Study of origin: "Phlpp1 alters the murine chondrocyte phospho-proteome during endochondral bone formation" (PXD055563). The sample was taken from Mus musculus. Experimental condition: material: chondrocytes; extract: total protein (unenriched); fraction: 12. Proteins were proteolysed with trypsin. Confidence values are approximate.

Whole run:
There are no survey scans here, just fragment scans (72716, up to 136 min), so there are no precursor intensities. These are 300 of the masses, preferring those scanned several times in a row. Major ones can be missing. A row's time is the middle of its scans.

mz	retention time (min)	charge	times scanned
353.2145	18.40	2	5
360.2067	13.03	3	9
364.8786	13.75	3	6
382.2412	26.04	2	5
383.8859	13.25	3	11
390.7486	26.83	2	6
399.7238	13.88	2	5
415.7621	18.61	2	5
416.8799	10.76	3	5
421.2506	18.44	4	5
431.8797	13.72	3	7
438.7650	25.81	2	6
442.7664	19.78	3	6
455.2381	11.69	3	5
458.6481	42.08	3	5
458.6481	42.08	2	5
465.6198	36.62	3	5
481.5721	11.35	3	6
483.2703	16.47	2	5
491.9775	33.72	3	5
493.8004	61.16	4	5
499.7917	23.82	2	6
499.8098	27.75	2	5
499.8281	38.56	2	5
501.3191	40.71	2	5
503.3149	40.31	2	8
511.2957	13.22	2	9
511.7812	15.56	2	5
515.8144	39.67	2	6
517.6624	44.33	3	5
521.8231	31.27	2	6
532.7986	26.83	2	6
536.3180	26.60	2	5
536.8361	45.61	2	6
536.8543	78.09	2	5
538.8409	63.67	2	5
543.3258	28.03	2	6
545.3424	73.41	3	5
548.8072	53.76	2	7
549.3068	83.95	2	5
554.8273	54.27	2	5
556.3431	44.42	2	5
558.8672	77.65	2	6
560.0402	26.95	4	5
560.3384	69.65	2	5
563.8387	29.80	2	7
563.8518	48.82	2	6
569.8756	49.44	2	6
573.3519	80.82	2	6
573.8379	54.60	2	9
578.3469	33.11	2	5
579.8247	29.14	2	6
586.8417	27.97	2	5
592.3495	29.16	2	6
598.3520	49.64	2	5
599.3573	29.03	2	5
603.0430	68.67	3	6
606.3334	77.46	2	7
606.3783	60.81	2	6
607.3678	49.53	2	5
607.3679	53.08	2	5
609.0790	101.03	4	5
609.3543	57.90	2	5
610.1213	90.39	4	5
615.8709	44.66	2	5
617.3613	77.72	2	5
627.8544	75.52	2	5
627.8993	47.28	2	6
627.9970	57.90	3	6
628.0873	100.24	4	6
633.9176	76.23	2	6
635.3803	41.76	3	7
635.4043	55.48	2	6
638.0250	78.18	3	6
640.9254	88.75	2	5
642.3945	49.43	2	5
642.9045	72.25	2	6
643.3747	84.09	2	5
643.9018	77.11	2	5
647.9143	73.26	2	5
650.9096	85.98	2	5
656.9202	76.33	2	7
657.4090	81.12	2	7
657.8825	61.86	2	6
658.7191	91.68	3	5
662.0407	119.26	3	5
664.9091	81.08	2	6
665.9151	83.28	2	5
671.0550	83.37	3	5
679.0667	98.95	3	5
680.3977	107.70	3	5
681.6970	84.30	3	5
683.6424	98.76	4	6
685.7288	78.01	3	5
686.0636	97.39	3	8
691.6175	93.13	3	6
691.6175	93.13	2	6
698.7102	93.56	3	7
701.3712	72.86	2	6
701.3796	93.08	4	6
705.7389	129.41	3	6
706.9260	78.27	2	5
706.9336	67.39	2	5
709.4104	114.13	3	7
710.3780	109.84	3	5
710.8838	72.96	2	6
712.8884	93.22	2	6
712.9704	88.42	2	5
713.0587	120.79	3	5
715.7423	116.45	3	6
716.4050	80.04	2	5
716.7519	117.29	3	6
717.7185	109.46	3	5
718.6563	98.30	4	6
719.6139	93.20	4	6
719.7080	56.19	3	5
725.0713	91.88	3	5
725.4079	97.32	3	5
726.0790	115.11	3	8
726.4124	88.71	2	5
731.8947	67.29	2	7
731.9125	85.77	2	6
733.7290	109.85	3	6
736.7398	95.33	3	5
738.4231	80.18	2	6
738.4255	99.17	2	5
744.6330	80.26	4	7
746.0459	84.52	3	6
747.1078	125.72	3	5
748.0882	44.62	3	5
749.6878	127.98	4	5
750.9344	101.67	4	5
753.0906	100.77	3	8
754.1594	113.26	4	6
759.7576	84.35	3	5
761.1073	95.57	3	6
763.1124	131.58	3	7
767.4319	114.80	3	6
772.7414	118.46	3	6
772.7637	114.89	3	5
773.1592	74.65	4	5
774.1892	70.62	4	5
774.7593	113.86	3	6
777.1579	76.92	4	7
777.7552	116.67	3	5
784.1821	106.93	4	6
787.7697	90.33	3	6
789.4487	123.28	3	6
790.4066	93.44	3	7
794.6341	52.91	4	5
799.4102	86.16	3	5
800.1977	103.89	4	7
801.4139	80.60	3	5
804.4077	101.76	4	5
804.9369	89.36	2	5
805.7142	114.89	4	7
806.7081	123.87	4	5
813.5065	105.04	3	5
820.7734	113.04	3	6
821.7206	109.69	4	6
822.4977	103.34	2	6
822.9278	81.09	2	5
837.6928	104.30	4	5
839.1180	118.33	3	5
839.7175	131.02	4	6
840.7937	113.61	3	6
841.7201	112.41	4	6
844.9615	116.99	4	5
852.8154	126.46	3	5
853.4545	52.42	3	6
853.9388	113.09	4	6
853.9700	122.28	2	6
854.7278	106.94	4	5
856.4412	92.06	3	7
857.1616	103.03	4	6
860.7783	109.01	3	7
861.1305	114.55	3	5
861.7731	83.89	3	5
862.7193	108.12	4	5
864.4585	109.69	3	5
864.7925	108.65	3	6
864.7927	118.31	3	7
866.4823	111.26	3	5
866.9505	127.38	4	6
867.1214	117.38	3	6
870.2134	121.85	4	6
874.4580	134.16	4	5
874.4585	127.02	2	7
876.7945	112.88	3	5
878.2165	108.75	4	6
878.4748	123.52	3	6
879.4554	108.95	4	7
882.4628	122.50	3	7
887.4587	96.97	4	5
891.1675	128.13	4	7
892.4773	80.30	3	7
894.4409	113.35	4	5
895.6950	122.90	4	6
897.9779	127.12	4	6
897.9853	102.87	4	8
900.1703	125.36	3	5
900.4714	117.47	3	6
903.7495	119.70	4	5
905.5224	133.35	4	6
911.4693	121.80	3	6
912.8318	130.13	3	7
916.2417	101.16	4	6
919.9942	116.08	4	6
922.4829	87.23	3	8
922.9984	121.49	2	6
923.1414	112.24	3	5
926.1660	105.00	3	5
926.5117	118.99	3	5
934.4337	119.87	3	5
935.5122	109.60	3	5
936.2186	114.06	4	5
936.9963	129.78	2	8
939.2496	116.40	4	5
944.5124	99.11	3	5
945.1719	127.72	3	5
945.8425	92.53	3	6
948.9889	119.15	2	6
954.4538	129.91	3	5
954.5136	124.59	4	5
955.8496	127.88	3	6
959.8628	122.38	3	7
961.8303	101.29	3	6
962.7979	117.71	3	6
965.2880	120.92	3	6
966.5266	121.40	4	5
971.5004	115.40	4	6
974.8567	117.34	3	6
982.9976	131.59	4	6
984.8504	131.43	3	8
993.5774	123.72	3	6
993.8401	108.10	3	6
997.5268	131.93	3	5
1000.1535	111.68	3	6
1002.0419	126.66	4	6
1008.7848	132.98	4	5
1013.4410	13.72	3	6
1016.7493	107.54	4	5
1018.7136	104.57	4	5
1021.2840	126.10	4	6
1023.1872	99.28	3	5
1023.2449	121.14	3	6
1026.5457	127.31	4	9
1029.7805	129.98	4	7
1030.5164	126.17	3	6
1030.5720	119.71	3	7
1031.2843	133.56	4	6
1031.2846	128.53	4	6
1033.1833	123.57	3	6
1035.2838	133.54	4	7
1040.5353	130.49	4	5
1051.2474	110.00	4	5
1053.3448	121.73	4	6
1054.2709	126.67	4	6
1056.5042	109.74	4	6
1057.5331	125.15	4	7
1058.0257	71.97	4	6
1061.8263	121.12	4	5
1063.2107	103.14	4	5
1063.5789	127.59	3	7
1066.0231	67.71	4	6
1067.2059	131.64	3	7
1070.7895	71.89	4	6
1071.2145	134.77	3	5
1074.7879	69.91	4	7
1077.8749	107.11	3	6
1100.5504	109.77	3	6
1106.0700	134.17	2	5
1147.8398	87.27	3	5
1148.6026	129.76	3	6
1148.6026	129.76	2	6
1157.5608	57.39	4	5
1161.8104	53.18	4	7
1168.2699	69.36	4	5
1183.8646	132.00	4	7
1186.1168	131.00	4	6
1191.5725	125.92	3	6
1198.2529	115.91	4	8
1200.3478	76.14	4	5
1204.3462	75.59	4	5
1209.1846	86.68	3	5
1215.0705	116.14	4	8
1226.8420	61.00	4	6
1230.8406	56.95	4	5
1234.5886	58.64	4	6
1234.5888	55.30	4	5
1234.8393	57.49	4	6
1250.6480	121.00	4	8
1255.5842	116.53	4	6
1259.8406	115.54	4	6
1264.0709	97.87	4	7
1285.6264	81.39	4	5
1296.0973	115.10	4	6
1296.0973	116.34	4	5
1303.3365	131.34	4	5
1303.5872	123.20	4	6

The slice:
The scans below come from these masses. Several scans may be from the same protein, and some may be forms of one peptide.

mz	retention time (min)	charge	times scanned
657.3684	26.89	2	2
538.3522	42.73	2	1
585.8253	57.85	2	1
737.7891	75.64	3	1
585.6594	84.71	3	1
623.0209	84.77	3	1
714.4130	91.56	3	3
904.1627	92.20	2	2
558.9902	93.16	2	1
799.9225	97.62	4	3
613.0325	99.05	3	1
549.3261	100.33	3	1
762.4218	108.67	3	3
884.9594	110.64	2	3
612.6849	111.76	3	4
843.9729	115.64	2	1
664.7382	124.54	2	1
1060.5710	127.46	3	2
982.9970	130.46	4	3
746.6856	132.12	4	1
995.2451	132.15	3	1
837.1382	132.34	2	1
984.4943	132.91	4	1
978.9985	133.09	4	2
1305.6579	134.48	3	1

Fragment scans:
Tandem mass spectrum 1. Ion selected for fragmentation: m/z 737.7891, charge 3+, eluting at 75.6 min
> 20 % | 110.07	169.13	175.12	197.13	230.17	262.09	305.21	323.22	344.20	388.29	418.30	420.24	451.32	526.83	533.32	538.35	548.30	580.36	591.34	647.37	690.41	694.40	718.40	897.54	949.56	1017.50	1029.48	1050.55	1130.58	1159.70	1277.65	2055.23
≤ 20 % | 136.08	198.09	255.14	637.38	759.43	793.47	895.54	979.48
Ranked matches: {"[+304.2071]-DLSK[+304.2071]PIGVVNEK[+304.2071]": "99%"}
Annotated peaks:
451.32	y1
580.36	y2
694.40	y3
793.47	y4
949.56	y6
1159.70	y8
420.24	b1
533.32	b2
526.83	b4 2+
305.21	whole tag

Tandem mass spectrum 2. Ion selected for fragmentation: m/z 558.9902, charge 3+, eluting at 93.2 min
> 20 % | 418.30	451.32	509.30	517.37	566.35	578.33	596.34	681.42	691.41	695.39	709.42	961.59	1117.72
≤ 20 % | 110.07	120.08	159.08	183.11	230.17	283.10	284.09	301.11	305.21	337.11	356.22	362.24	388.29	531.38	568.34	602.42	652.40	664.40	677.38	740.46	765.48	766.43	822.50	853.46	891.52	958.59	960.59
Ranked matches: {"[+304.2071]-GFSLLSAEDK[+304.2071]": "99%"}
Annotated peaks:
451.32	y1
566.35	y2
695.39	y3
766.43	y4
853.46	y5
362.24	b1
509.30	b2
596.34	b3
709.42	b4
822.50	b5
677.38	y3-H2O
578.33	b3-H2O
691.41	b4-H2O
891.52	b6-H2O
568.34	a3
681.42	a4
159.08	int(SA)
120.08	imm. F
305.21	whole tag

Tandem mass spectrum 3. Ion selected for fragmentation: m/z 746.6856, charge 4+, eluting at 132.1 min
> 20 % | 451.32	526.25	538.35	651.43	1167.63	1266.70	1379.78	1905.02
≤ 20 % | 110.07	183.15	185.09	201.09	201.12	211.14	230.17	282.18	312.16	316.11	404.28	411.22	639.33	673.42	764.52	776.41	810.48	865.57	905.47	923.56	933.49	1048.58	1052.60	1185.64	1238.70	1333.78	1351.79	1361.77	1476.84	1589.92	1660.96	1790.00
Ranked matches: {"[+304.2071]-VPTAHLEDVLPLAEDITTILSK[+304.2071]": "99%"}
Annotated peaks:
451.32	y1
538.35	y2
651.43	y3
764.52	y4
865.57	y5
404.28	b1
673.42	b4
810.48	b5
923.56	b6
1052.60	b7
1167.63	b8
1266.70	b9
1379.78	b10
1476.84	b11
1589.92	b12
1660.96	b13
1790.00	b14
1905.02	b15
1361.77	b10-H2O
1238.70	a9
1351.79	a10
183.15	int(LP-CO)
201.09	int(AE)
201.12	int(LS)
211.14	int(LP)
282.18	int(PLA)
316.11	int(AED)
411.22	int(PLAE)
526.25	int(PLAED)
639.33	int(PLAEDI)
110.07	imm. H

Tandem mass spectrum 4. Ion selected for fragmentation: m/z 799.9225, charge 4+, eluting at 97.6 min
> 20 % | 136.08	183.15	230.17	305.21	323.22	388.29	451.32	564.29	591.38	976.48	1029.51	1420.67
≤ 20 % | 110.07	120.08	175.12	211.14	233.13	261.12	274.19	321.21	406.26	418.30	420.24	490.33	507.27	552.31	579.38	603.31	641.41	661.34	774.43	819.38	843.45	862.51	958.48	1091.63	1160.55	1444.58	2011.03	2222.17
Ranked matches: {"[+304.2071]-DSGPLSDPITGK[+304.2071]PYMPLSEAEEVR": "99%"}
Annotated peaks:
175.12	y1
274.19	y2
603.31	y5
819.38	y7
1029.51	y9
1160.55	y10
1420.67	y12
2011.03	y15
420.24	b1
507.27	b2
564.29	b3
661.34	b4
774.43	b5
976.48	b7
843.45	b6-H2O
958.48	b7-H2O
183.15	int(PL-CO)
211.14	int(PL)
233.13	int(PY-CO)
261.12	int(PY)
490.33	int(GK[+304.2071])
591.38	int(TGK[+304.2071])
136.08	imm. Y
305.21	whole tag

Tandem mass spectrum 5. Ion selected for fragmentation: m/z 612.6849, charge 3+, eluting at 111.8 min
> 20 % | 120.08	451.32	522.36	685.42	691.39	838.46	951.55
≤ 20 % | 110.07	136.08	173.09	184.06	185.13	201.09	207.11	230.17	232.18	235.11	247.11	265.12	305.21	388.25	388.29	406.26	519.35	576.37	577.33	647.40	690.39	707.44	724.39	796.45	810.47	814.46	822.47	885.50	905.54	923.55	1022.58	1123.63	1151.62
Ranked matches: {"[+304.2071]-TLGDFLAEYAK[+304.2071]": "99%"}
Annotated peaks:
451.32	y1
522.36	y2
685.42	y3
814.46	y4
885.50	y5
406.26	b1
519.35	b2
576.37	b3
691.39	b4
838.46	b5
951.55	b6
1022.58	b7
1151.62	b8
796.45	y4-H2O
810.47	a5
923.55	a6
1123.63	a8
173.09	int(AE-CO)
185.13	int(LA)
201.09	int(AE)
207.11	int(YA-CO)
235.11	int(YA)
120.08	imm. F
136.08	imm. Y
305.21	whole tag

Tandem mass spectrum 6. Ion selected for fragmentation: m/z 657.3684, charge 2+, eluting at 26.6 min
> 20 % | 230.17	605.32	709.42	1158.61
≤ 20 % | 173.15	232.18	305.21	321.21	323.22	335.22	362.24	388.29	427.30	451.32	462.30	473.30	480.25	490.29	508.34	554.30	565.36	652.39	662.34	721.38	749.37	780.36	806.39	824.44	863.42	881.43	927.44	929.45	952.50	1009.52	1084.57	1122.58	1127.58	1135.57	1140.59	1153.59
Ranked matches: {"[+304.2071]-GQDGSGGK[+304.2071]": "99%"}
Annotated peaks:
451.32	y1
508.34	y2
565.36	y3
652.39	y4
709.42	y5
824.44	y6
952.50	y7
362.24	b1
490.29	b2
605.32	b3
662.34	b4
749.37	b5
806.39	b6
863.42	b7
462.30	a2
721.38	a5
305.21	whole tag

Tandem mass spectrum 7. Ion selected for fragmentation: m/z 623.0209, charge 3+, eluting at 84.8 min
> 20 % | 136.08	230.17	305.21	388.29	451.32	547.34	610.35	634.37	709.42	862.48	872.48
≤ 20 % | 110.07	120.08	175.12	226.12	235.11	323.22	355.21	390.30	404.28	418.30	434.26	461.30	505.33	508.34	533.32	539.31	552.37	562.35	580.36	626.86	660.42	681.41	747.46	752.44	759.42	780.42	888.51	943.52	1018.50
Ranked matches: {"[+304.2071]-SFAVYAATATEK[+304.2071]": "99%"}
Annotated peaks:
451.32	y1
580.36	y2
681.41	y3
752.44	y4
539.31	b2
610.35	b3
709.42	b4
872.48	b5
943.52	b6
562.35	y2-H2O
235.11	int(YA)
120.08	imm. F
136.08	imm. Y
305.21	whole tag

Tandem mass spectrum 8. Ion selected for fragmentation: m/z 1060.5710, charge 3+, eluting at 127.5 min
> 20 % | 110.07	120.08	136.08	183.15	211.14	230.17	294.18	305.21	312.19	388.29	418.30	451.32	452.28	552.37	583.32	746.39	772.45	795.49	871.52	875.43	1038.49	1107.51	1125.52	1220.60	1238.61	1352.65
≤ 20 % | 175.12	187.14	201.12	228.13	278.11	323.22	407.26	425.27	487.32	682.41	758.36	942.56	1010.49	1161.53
Ranked matches: {"[+304.2071]-FMYEYSINYGQAPLTLLVGYTK[+304.2071]": "99%"}
Annotated peaks:
451.32	y1
552.37	y2
772.45	y4
871.52	y5
452.28	b1
583.32	b2
746.39	b3
875.43	b4
1038.49	b5
1125.52	b6
1238.61	b7
1352.65	b8
1107.51	b6-H2O
1220.60	b7-H2O
1010.49	a5
183.15	int(PL-CO)
201.12	int(SI)
211.14	int(PL)
228.13	int(IN)
278.11	int(NY)
294.18	int(PLT-H2O)
312.19	int(PLT)
425.27	int(PLTL)
120.08	imm. F
136.08	imm. Y
305.21	whole tag
Likely also present: [+304.2071]-TYLLFFPNDEVMHQNLAYYTAMLGEEEASSISPR (4+, m/z 1061.02): y1 175.12, b3 682.41, b4 795.49, b5 942.56, y11 1161.53

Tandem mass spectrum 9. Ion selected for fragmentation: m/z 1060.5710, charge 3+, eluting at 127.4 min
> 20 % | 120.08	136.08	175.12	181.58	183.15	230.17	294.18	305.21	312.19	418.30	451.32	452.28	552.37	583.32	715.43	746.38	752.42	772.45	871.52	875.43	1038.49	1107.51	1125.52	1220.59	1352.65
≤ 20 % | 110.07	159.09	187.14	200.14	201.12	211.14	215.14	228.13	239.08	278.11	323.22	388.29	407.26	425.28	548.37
The same precursor as scan 8 and at about the same time. The peaks in common include scan 8's b4, b5, b6, b8, y1, y2, y4 and y5.
Ranked matches: {"[+304.2071]-FMYEYSINYGQAPLTLLVGYTK[+304.2071]": "99%"}
Annotated peaks:
451.32	y1
552.37	y2
715.43	y3
772.45	y4
871.52	y5
452.28	b1
583.32	b2
746.38	b3
875.43	b4
1038.49	b5
1125.52	b6
1352.65	b8
1107.51	b6-H2O
1220.59	b7-H2O
183.15	int(PL-CO)
187.14	int(LT-CO)
200.14	int(IN-CO)
201.12	int(SI)
211.14	int(PL)
215.14	int(LT)
228.13	int(IN)
278.11	int(NY)
294.18	int(PLT-H2O)
312.19	int(PLT)
425.28	int(PLTL)
120.08	imm. F
136.08	imm. Y
305.21	whole tag

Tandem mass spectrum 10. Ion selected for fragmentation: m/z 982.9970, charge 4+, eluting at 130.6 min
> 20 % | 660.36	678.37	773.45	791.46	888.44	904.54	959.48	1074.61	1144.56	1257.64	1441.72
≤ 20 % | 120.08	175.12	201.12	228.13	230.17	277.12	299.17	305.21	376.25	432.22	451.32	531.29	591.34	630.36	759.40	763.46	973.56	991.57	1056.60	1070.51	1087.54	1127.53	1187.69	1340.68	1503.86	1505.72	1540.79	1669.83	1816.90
Ranked matches: {"[+304.2071]-ASGASILSTLANLEGEETFEVTM[+15.9949]LGQAEEVVQER": "99%"}
Annotated peaks:
175.12	y1
432.22	y3
531.29	y4
630.36	y5
759.40	y6
888.44	y7
959.48	y8
1087.54	y9
1144.56	y10
1257.64	y11
1505.72	y13
376.25	b1
591.34	b4
678.37	b5
791.46	b6
904.54	b7
991.57	b8
1503.86	b13
1070.51	y9-NH3
1127.53	y10-NH3
1340.68	y12-CH4SO
1441.72	y13-CH4SO
1540.79	y14-CH4SO
1669.83	y15-CH4SO
1816.90	y16-CH4SO
660.36	b5-H2O
773.45	b6-H2O
973.56	b8-H2O
1074.61	b9-H2O
1187.69	b10-H2O
763.46	a6
201.12	int(SI)
228.13	int(NL)
277.12	int(FE)
299.17	int(LAN)
120.08	imm. F
305.21	whole tag

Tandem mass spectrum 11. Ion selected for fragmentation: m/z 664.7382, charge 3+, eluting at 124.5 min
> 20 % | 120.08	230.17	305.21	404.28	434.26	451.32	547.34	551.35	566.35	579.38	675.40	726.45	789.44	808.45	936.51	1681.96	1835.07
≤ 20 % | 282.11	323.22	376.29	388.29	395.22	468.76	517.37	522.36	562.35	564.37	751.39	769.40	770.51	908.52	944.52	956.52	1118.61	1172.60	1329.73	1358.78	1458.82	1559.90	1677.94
Ranked matches: {"[+304.2071]-VFSATLGLVDIVK[+304.2071] and a sodium ion in place of a proton (+21.982 Da), position not fixed by the fragments": "35%"}
Annotated peaks:
451.32	y1
404.28	b1
551.35	b2
1329.73	b10
376.29	a1
120.08	imm. F
305.21	whole tag

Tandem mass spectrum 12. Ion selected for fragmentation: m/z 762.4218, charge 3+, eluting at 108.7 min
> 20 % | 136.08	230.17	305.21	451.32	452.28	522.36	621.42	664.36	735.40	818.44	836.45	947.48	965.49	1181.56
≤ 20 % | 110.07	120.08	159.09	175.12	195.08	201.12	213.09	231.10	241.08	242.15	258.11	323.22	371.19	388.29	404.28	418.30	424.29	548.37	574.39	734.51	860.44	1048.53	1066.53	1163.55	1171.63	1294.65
Ranked matches: {"[+304.2071]-FPDATETDLQELVAK[+304.2071]": "99%"}
Annotated peaks:
451.32	y1
522.36	y2
621.42	y3
734.51	y4
452.28	b1
664.36	b3
735.40	b4
836.45	b5
965.49	b6
1066.53	b7
1181.56	b8
1294.65	b9
860.44	y13-NH3 2+
818.44	b5-H2O
947.48	b6-H2O
1048.53	b7-H2O
1163.55	b8-H2O
424.29	a1
213.09	int(PD)
231.10	int(TE)
242.15	int(LQ)
258.11	int(QE)
371.19	int(LQE)
120.08	imm. F
305.21	whole tag

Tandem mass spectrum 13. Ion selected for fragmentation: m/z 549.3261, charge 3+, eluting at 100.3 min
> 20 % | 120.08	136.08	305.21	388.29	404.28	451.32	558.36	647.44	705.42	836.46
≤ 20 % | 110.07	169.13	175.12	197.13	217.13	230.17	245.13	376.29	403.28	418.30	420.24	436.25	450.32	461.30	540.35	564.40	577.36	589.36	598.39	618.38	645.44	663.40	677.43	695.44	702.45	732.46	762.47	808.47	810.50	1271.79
Ranked matches: {"[+304.2071]-VPGFMYPVK[+304.2071]": "99%"}
Annotated peaks:
451.32	y1
647.44	y3
810.50	y4
404.28	b1
558.36	b3
705.42	b4
836.46	b5
376.29	a1
677.43	a4
808.47	a5
169.13	int(PV-CO)
197.13	int(PV)
120.08	imm. F
136.08	imm. Y
305.21	whole tag

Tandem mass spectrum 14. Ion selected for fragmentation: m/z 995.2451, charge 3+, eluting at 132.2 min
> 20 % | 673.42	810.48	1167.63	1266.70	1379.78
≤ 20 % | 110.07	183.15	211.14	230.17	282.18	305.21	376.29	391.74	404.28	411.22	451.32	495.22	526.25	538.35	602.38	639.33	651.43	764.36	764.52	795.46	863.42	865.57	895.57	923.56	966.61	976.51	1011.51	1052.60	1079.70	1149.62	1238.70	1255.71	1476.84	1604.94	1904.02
The same neutral mass as scan 3, in a different charge state and at about the same time. Recurring here: that scan's b9, b10, b11, y1, y2, y3, y4 and y5.
Ranked matches: {"[+304.2071]-VPTAHLEDVLPLAEDITTILSK[+304.2071]": "99%"}
Annotated peaks:
451.32	y1
538.35	y2
651.43	y3
764.52	y4
865.57	y5
966.61	y6
1079.70	y7
1604.94	y12
404.28	b1
602.38	b3
673.42	b4
810.48	b5
923.56	b6
1052.60	b7
1167.63	b8
1266.70	b9
1379.78	b10
1476.84	b11
795.46	b12 2+
1149.62	b8-H2O
376.29	a1
895.57	a6
1238.70	a9
183.15	int(LP-CO)
211.14	int(LP)
282.18	int(PLA)
411.22	int(PLAE)
495.22	int(HLED)
526.25	int(PLAED)
639.33	int(PLAEDI)
110.07	imm. H
305.21	whole tag

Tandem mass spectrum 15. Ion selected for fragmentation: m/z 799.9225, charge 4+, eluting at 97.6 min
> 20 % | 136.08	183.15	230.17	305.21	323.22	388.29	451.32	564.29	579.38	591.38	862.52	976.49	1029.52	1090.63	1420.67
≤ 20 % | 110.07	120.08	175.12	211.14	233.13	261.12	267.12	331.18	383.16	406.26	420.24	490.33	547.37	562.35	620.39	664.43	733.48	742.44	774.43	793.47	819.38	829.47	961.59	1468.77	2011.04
Same precursor as scan 4 and at about the same time. Shared peaks include scan 4's b3, b5, b7, y1, y7, y9, y12 and y15.
Ranked matches: {"[+304.2071]-DSGPLSDPITGK[+304.2071]PYMPLSEAEEVR": "90%"}
Annotated peaks:
175.12	y1
819.38	y7
1029.52	y9
1420.67	y12
2011.04	y15
420.24	b1
564.29	b3
774.43	b5
976.49	b7
591.38	int(TGK[+304.2071])
136.08	imm. Y
305.21	whole tag
Likely also present: [+304.2071]-TITLEVEPSDTIENVK[+304.2071] (3+, m/z 799.45): y1 451.32, b3 620.39, y3 664.43, b4 733.48, y4 793.47, b5 862.52, b6 961.59, b7 1090.63

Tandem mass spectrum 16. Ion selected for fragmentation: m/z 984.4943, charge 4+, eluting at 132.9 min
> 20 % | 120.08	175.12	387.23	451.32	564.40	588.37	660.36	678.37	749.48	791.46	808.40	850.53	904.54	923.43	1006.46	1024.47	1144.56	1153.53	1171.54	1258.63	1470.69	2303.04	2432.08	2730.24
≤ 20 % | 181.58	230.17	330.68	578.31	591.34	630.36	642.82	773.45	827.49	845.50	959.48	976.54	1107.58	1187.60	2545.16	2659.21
Ranked matches: {"[+304.2071]-ASGASILSTLANLEGEETFEVTMLGQAEEVVQER plus a sodium ion in place of a proton (+21.982 Da), site not determined": "40%"}
Annotated peaks:
175.12	y1
630.36	y5
959.48	y8
1144.56	y10
2303.04	y20
2432.08	y21
2545.16	y22
2659.21	y23
2730.24	y24
591.34	b4
678.37	b5
791.46	b6
904.54	b7
660.36	b5-H2O
773.45	b6-H2O
120.08	imm. F

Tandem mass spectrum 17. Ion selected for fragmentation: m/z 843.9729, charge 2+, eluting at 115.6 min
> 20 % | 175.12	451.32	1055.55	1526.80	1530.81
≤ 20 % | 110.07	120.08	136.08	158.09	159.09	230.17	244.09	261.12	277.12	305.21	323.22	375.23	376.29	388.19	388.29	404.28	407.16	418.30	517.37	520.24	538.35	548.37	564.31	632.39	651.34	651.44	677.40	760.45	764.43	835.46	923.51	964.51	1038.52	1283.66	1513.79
Ranked matches: {"[+304.2071]-VLDQYIFELSR": "99%"}
Annotated peaks:
175.12	y1
375.23	y3
651.34	y5
764.43	y6
1055.55	y8
1283.66	y10
404.28	b1
517.37	b2
632.39	b3
760.45	b4
923.51	b5
158.09	y1-NH3
1038.52	y8-NH3
376.29	a1
835.46	precursor-NH3 2+
244.09	int(DQ)
277.12	int(FE)
407.16	int(DQY)
520.24	int(LDQY)
120.08	imm. F
136.08	imm. Y
305.21	whole tag

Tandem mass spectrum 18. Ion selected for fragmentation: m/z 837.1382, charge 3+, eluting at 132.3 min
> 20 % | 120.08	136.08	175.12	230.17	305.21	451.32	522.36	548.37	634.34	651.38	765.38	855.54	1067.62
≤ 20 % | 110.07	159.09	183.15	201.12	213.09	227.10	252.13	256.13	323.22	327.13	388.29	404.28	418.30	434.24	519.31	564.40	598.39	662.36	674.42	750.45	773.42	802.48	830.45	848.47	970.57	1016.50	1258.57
Ranked matches: {"[+304.2071]-VDDMPPGISLLPDNILQVLR": "90%"}
Annotated peaks:
175.12	y1
855.54	y7
970.57	y8
1067.62	y9
404.28	b1
519.31	b2
634.34	b3
765.38	b4
1016.50	b7
252.13	int(PPG)
327.13	int(PDN)
305.21	whole tag

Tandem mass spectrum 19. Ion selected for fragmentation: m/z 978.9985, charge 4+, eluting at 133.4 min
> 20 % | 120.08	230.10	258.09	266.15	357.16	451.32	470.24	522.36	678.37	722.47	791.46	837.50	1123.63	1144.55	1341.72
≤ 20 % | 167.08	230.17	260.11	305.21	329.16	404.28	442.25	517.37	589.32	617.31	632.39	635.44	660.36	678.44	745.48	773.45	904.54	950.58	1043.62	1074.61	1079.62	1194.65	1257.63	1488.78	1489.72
Compared with scan 10, this peptide measures about 15.99 Da lighter. The peaks in common include scan 10's b5, b6, b7, y10 and y11. Shifted by that mass: scan 10's y13 to 1489.72.
Ranked matches: {"[+304.2071]-ASGASILSTLANLEGEETFEVTMLGQAEEVVQER": "60%"}
Annotated peaks:
266.15	y4 2+
1144.55	y10
1257.63	y11
1489.72	y13
678.37	b5
791.46	b6
904.54	b7
660.36	b5-H2O
773.45	b6-H2O
1074.61	b9-H2O
120.08	imm. F
305.21	whole tag

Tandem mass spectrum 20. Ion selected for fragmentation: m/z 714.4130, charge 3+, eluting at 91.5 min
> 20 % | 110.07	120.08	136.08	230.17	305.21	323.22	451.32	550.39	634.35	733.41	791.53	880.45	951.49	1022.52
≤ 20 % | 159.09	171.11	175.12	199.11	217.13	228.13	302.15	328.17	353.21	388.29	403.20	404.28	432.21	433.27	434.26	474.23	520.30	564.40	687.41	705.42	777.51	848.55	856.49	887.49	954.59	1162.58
Ranked matches: {"[+304.2071]-SQNVM[+15.9949]AAASIANIVK[+304.2071]": "99%"}
Annotated peaks:
451.32	y1
550.39	y2
777.51	y4
848.55	y5
520.30	b2
634.35	b3
733.41	b4
880.45	b5
951.49	b6
1022.52	b7
887.49	b6-CH4SO
1162.58	b9-H2O
705.42	a4
228.13	int(NI)
305.21	whole tag

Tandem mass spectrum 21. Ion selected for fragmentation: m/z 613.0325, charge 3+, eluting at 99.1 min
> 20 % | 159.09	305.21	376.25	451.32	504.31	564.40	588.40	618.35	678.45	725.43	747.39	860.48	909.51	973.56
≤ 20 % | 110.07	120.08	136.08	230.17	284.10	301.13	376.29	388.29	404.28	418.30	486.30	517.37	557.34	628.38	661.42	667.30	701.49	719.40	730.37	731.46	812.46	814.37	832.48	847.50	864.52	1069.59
Ranked matches: {"[+304.2071]-AQNELIWNIK[+304.2071]": "99%"}
Annotated peaks:
451.32	y1
564.40	y2
678.45	y3
864.52	y4
376.25	b1
504.31	b2
618.35	b3
747.39	b4
860.48	b5
973.56	b6
661.42	y3-NH3
847.50	y4-NH3
486.30	b2-H2O
730.37	b4-NH3
719.40	a4
832.48	a5
301.13	int(WN)
159.09	imm. W
305.21	whole tag

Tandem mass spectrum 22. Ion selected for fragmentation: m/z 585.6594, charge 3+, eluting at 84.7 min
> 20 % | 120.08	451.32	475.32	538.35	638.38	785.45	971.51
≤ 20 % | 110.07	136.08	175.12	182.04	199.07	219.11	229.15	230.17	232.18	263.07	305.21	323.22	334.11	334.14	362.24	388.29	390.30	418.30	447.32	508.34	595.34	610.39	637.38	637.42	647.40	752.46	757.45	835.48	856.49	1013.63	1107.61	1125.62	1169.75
Ranked matches: {"[+304.2071]-GIYFADM[+15.9949]VSK[+304.2071]": "99%"}
Annotated peaks:
451.32	y1
538.35	y2
637.42	y3
362.24	b1
475.32	b2
638.38	b3
785.45	b4
856.49	b5
971.51	b6
835.48	y5-CH4SO
447.32	a2
610.39	a3
757.45	a4
219.11	int(FA)
263.07	int(DM[+15.9949])
334.11	int(ADM[+15.9949])
334.14	int(FAD)
120.08	imm. F
136.08	imm. Y
305.21	whole tag

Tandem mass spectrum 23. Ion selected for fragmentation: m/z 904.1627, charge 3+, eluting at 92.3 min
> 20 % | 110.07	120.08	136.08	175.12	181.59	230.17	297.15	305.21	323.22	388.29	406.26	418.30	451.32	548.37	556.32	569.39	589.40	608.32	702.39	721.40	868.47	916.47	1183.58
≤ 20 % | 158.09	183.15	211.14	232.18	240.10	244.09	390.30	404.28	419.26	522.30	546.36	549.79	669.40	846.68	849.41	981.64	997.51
Ranked matches: unknown

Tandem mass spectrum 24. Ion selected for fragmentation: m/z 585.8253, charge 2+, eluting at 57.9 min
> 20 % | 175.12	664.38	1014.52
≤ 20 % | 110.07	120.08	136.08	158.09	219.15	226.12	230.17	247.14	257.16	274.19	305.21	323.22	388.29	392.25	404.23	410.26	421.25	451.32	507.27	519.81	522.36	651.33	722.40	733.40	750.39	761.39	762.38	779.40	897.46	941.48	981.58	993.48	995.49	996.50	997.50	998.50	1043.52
Ranked matches: {"[+304.2071]-SN[+0.9840]GSVFVR": "99%"}
Annotated peaks:
175.12	y1
274.19	y2
421.25	y3
664.38	y6
779.40	y7
392.25	b1
507.27	b2
651.33	b4
750.39	b5
897.46	b6
158.09	y1-NH3
257.16	y2-NH3
404.23	y3-NH3
761.39	y7-H2O
762.38	y7-NH3
722.40	a5
219.15	int(VF-CO)
247.14	int(VF)
120.08	imm. F
305.21	whole tag

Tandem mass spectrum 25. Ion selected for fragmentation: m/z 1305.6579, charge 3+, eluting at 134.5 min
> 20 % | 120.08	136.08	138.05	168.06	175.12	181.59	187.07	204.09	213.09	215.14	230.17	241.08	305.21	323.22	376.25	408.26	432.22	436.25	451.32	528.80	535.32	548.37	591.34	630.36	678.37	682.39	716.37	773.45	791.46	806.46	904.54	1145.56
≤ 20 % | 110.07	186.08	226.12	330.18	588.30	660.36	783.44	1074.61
Ranked matches: {"[+304.2071]-ASGASILSTLAN[+0.9840]LEGEETFEVTMLGQAEEVVQER at M+1": "45%", "[+304.2071]-ASGASILSTLANLEGEETFEVTMLGQ[+0.9840]AEEVVQER at M+1": "10%"}
Annotated peaks under the best match:
175.12	y1
432.22	y3
630.36	y5
376.25	b1
591.34	b4
678.37	b5
791.46	b6
904.54	b7
660.36	b5-H2O
773.45	b6-H2O
1074.61	b9-H2O
120.08	imm. F
305.21	whole tag

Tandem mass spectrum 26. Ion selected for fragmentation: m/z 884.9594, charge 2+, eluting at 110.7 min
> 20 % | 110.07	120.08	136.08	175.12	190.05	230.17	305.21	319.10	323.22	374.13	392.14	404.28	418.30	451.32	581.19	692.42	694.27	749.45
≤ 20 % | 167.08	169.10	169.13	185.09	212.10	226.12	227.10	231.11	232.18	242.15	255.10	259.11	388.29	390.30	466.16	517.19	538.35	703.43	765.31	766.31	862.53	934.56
Ranked matches: {"[+42.0106]-M[+15.9949]EFDLAAALGPGSK[+304.2071]": "99%"}
Annotated peaks:
451.32	y1
538.35	y2
692.42	y4
749.45	y5
862.53	y6
190.05	b1
319.10	b2
466.16	b3
581.19	b4
694.27	b5
765.31	b6
255.10	b2-CH4SO
517.19	b4-CH4SO
212.10	int(GPG)
242.15	int(ALG)
374.13	int(EFD-H2O)
392.14	int(EFD)
120.08	imm. F
305.21	whole tag

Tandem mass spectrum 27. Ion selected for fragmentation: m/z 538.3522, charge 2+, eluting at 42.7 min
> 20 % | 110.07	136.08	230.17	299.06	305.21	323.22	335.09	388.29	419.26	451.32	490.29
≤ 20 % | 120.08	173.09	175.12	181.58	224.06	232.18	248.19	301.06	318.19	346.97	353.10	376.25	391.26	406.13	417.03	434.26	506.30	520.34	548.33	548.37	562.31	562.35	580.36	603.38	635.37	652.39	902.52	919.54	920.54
Ranked matches: no peptide assigned

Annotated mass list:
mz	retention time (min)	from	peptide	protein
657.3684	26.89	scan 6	[+304.2071]-GQDGSGGK[+304.2071]	Parp1
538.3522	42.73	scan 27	unlabelled	-
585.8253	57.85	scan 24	[+304.2071]-SN[+0.9840]GSVFVR	Dhx30
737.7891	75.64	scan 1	[+304.2071]-DLSK[+304.2071]PIGVVNEK[+304.2071]	Nbeal1
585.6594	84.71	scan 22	[+304.2071]-GIYFADM[+15.9949]VSK[+304.2071]	Parp1
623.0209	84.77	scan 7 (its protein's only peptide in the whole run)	[+304.2071]-SFAVYAATATEK[+304.2071]	Plekhf2 (rests on one peptide)
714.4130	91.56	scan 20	[+304.2071]-SQNVM[+15.9949]AAASIANIVK[+304.2071]	Tcp1
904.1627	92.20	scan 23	unlabelled	-
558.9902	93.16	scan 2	[+304.2071]-GFSLLSAEDK[+304.2071]	Parp1
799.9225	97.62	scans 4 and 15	[+304.2071]-DSGPLSDPITGK[+304.2071]PYMPLSEAEEVR	Dhx30
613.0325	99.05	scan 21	[+304.2071]-AQNELIWNIK[+304.2071]	Parp1
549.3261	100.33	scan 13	[+304.2071]-VPGFMYPVK[+304.2071]	Dhx30
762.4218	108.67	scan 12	[+304.2071]-FPDATETDLQELVAK[+304.2071]	GC of Bos taurus, a contaminant
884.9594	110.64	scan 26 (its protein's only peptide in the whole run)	[+42.0106]-M[+15.9949]EFDLAAALGPGSK[+304.2071]	RIKEN cDNA 2200002D01 gene (Q9D809) (rests on one peptide)
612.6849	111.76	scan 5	[+304.2071]-TLGDFLAEYAK[+304.2071]	Parp1
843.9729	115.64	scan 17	[+304.2071]-VLDQYIFELSR	GC of Bos taurus, a contaminant
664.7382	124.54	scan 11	[+304.2071]-VFSATLGLVDIVK[+304.2071] + a sodium ion in place of a proton (+21.982 Da) (site open) (only a guess)	Parp1, if the peptide is right
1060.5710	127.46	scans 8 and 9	[+304.2071]-FMYEYSINYGQAPLTLLVGYTK[+304.2071]	GC of Bos taurus, a contaminant
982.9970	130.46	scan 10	[+304.2071]-ASGASILSTLANLEGEETFEVTM[+15.9949]LGQAEEVVQER	Tcp1
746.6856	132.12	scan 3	[+304.2071]-VPTAHLEDVLPLAEDITTILSK[+304.2071]	GC of Bos taurus, a contaminant
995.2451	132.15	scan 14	[+304.2071]-VPTAHLEDVLPLAEDITTILSK[+304.2071]	GC of Bos taurus, a contaminant
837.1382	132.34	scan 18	[+304.2071]-VDDMPPGISLLPDNILQVLR	Nbeal1
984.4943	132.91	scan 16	[+304.2071]-ASGASILSTLANLEGEETFEVTMLGQAEEVVQER with a sodium ion in place of a proton (+21.982 Da); the site is not settled (only a guess)	Tcp1, if the peptide is right
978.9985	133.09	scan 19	[+304.2071]-ASGASILSTLANLEGEETFEVTMLGQAEEVVQER (uncertain)	Tcp1, if the peptide is right
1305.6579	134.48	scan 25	[+304.2071]-ASGASILSTLAN[+0.9840]LEGEETFEVTMLGQAEEVVQER at M+1 (only a guess)	Tcp1, if the peptide is right

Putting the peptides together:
- Scans 1 and 18: 2 peptides of Neurobeachin like 1 (Nbeal1, E9PYP2). These scans cover residues 49-68 and 2054-2065 of its 2688 residues.
- Scans 2, 5, 6, 21 and 22: 5 peptides of Poly [ADP-ribose] polymerase (Parp1, Q921K2). These scans cover residues 98-105, 109-119, 183-192, 241-250 and 894-903 of its 1014 residues. Scan 11 may belong here too.
- Scans 3, 8, 9, 12, 14 and 17: 4 peptides of Vitamin D-binding protein (GC, Q3MHN5, Bos taurus), a common contaminant. These scans cover residues 159-180, 243-264, 341-351 and 429-443 of its 474 residues.
- Scans 4, 13, 15 and 24: 3 peptides of ATP-dependent RNA helicase DHX30 (Dhx30, Q99PU8). These scans cover residues 412-435, 634-642 and 1105-1112 of its 1217 residues.
- Scans 10 and 20: 2 peptides of T-complex protein 1 subunit alpha (Tcp1, P11983). These scans cover residues 19-33 and 322-355 of its 556 residues. Scans 16, 19 and 25 may belong here too.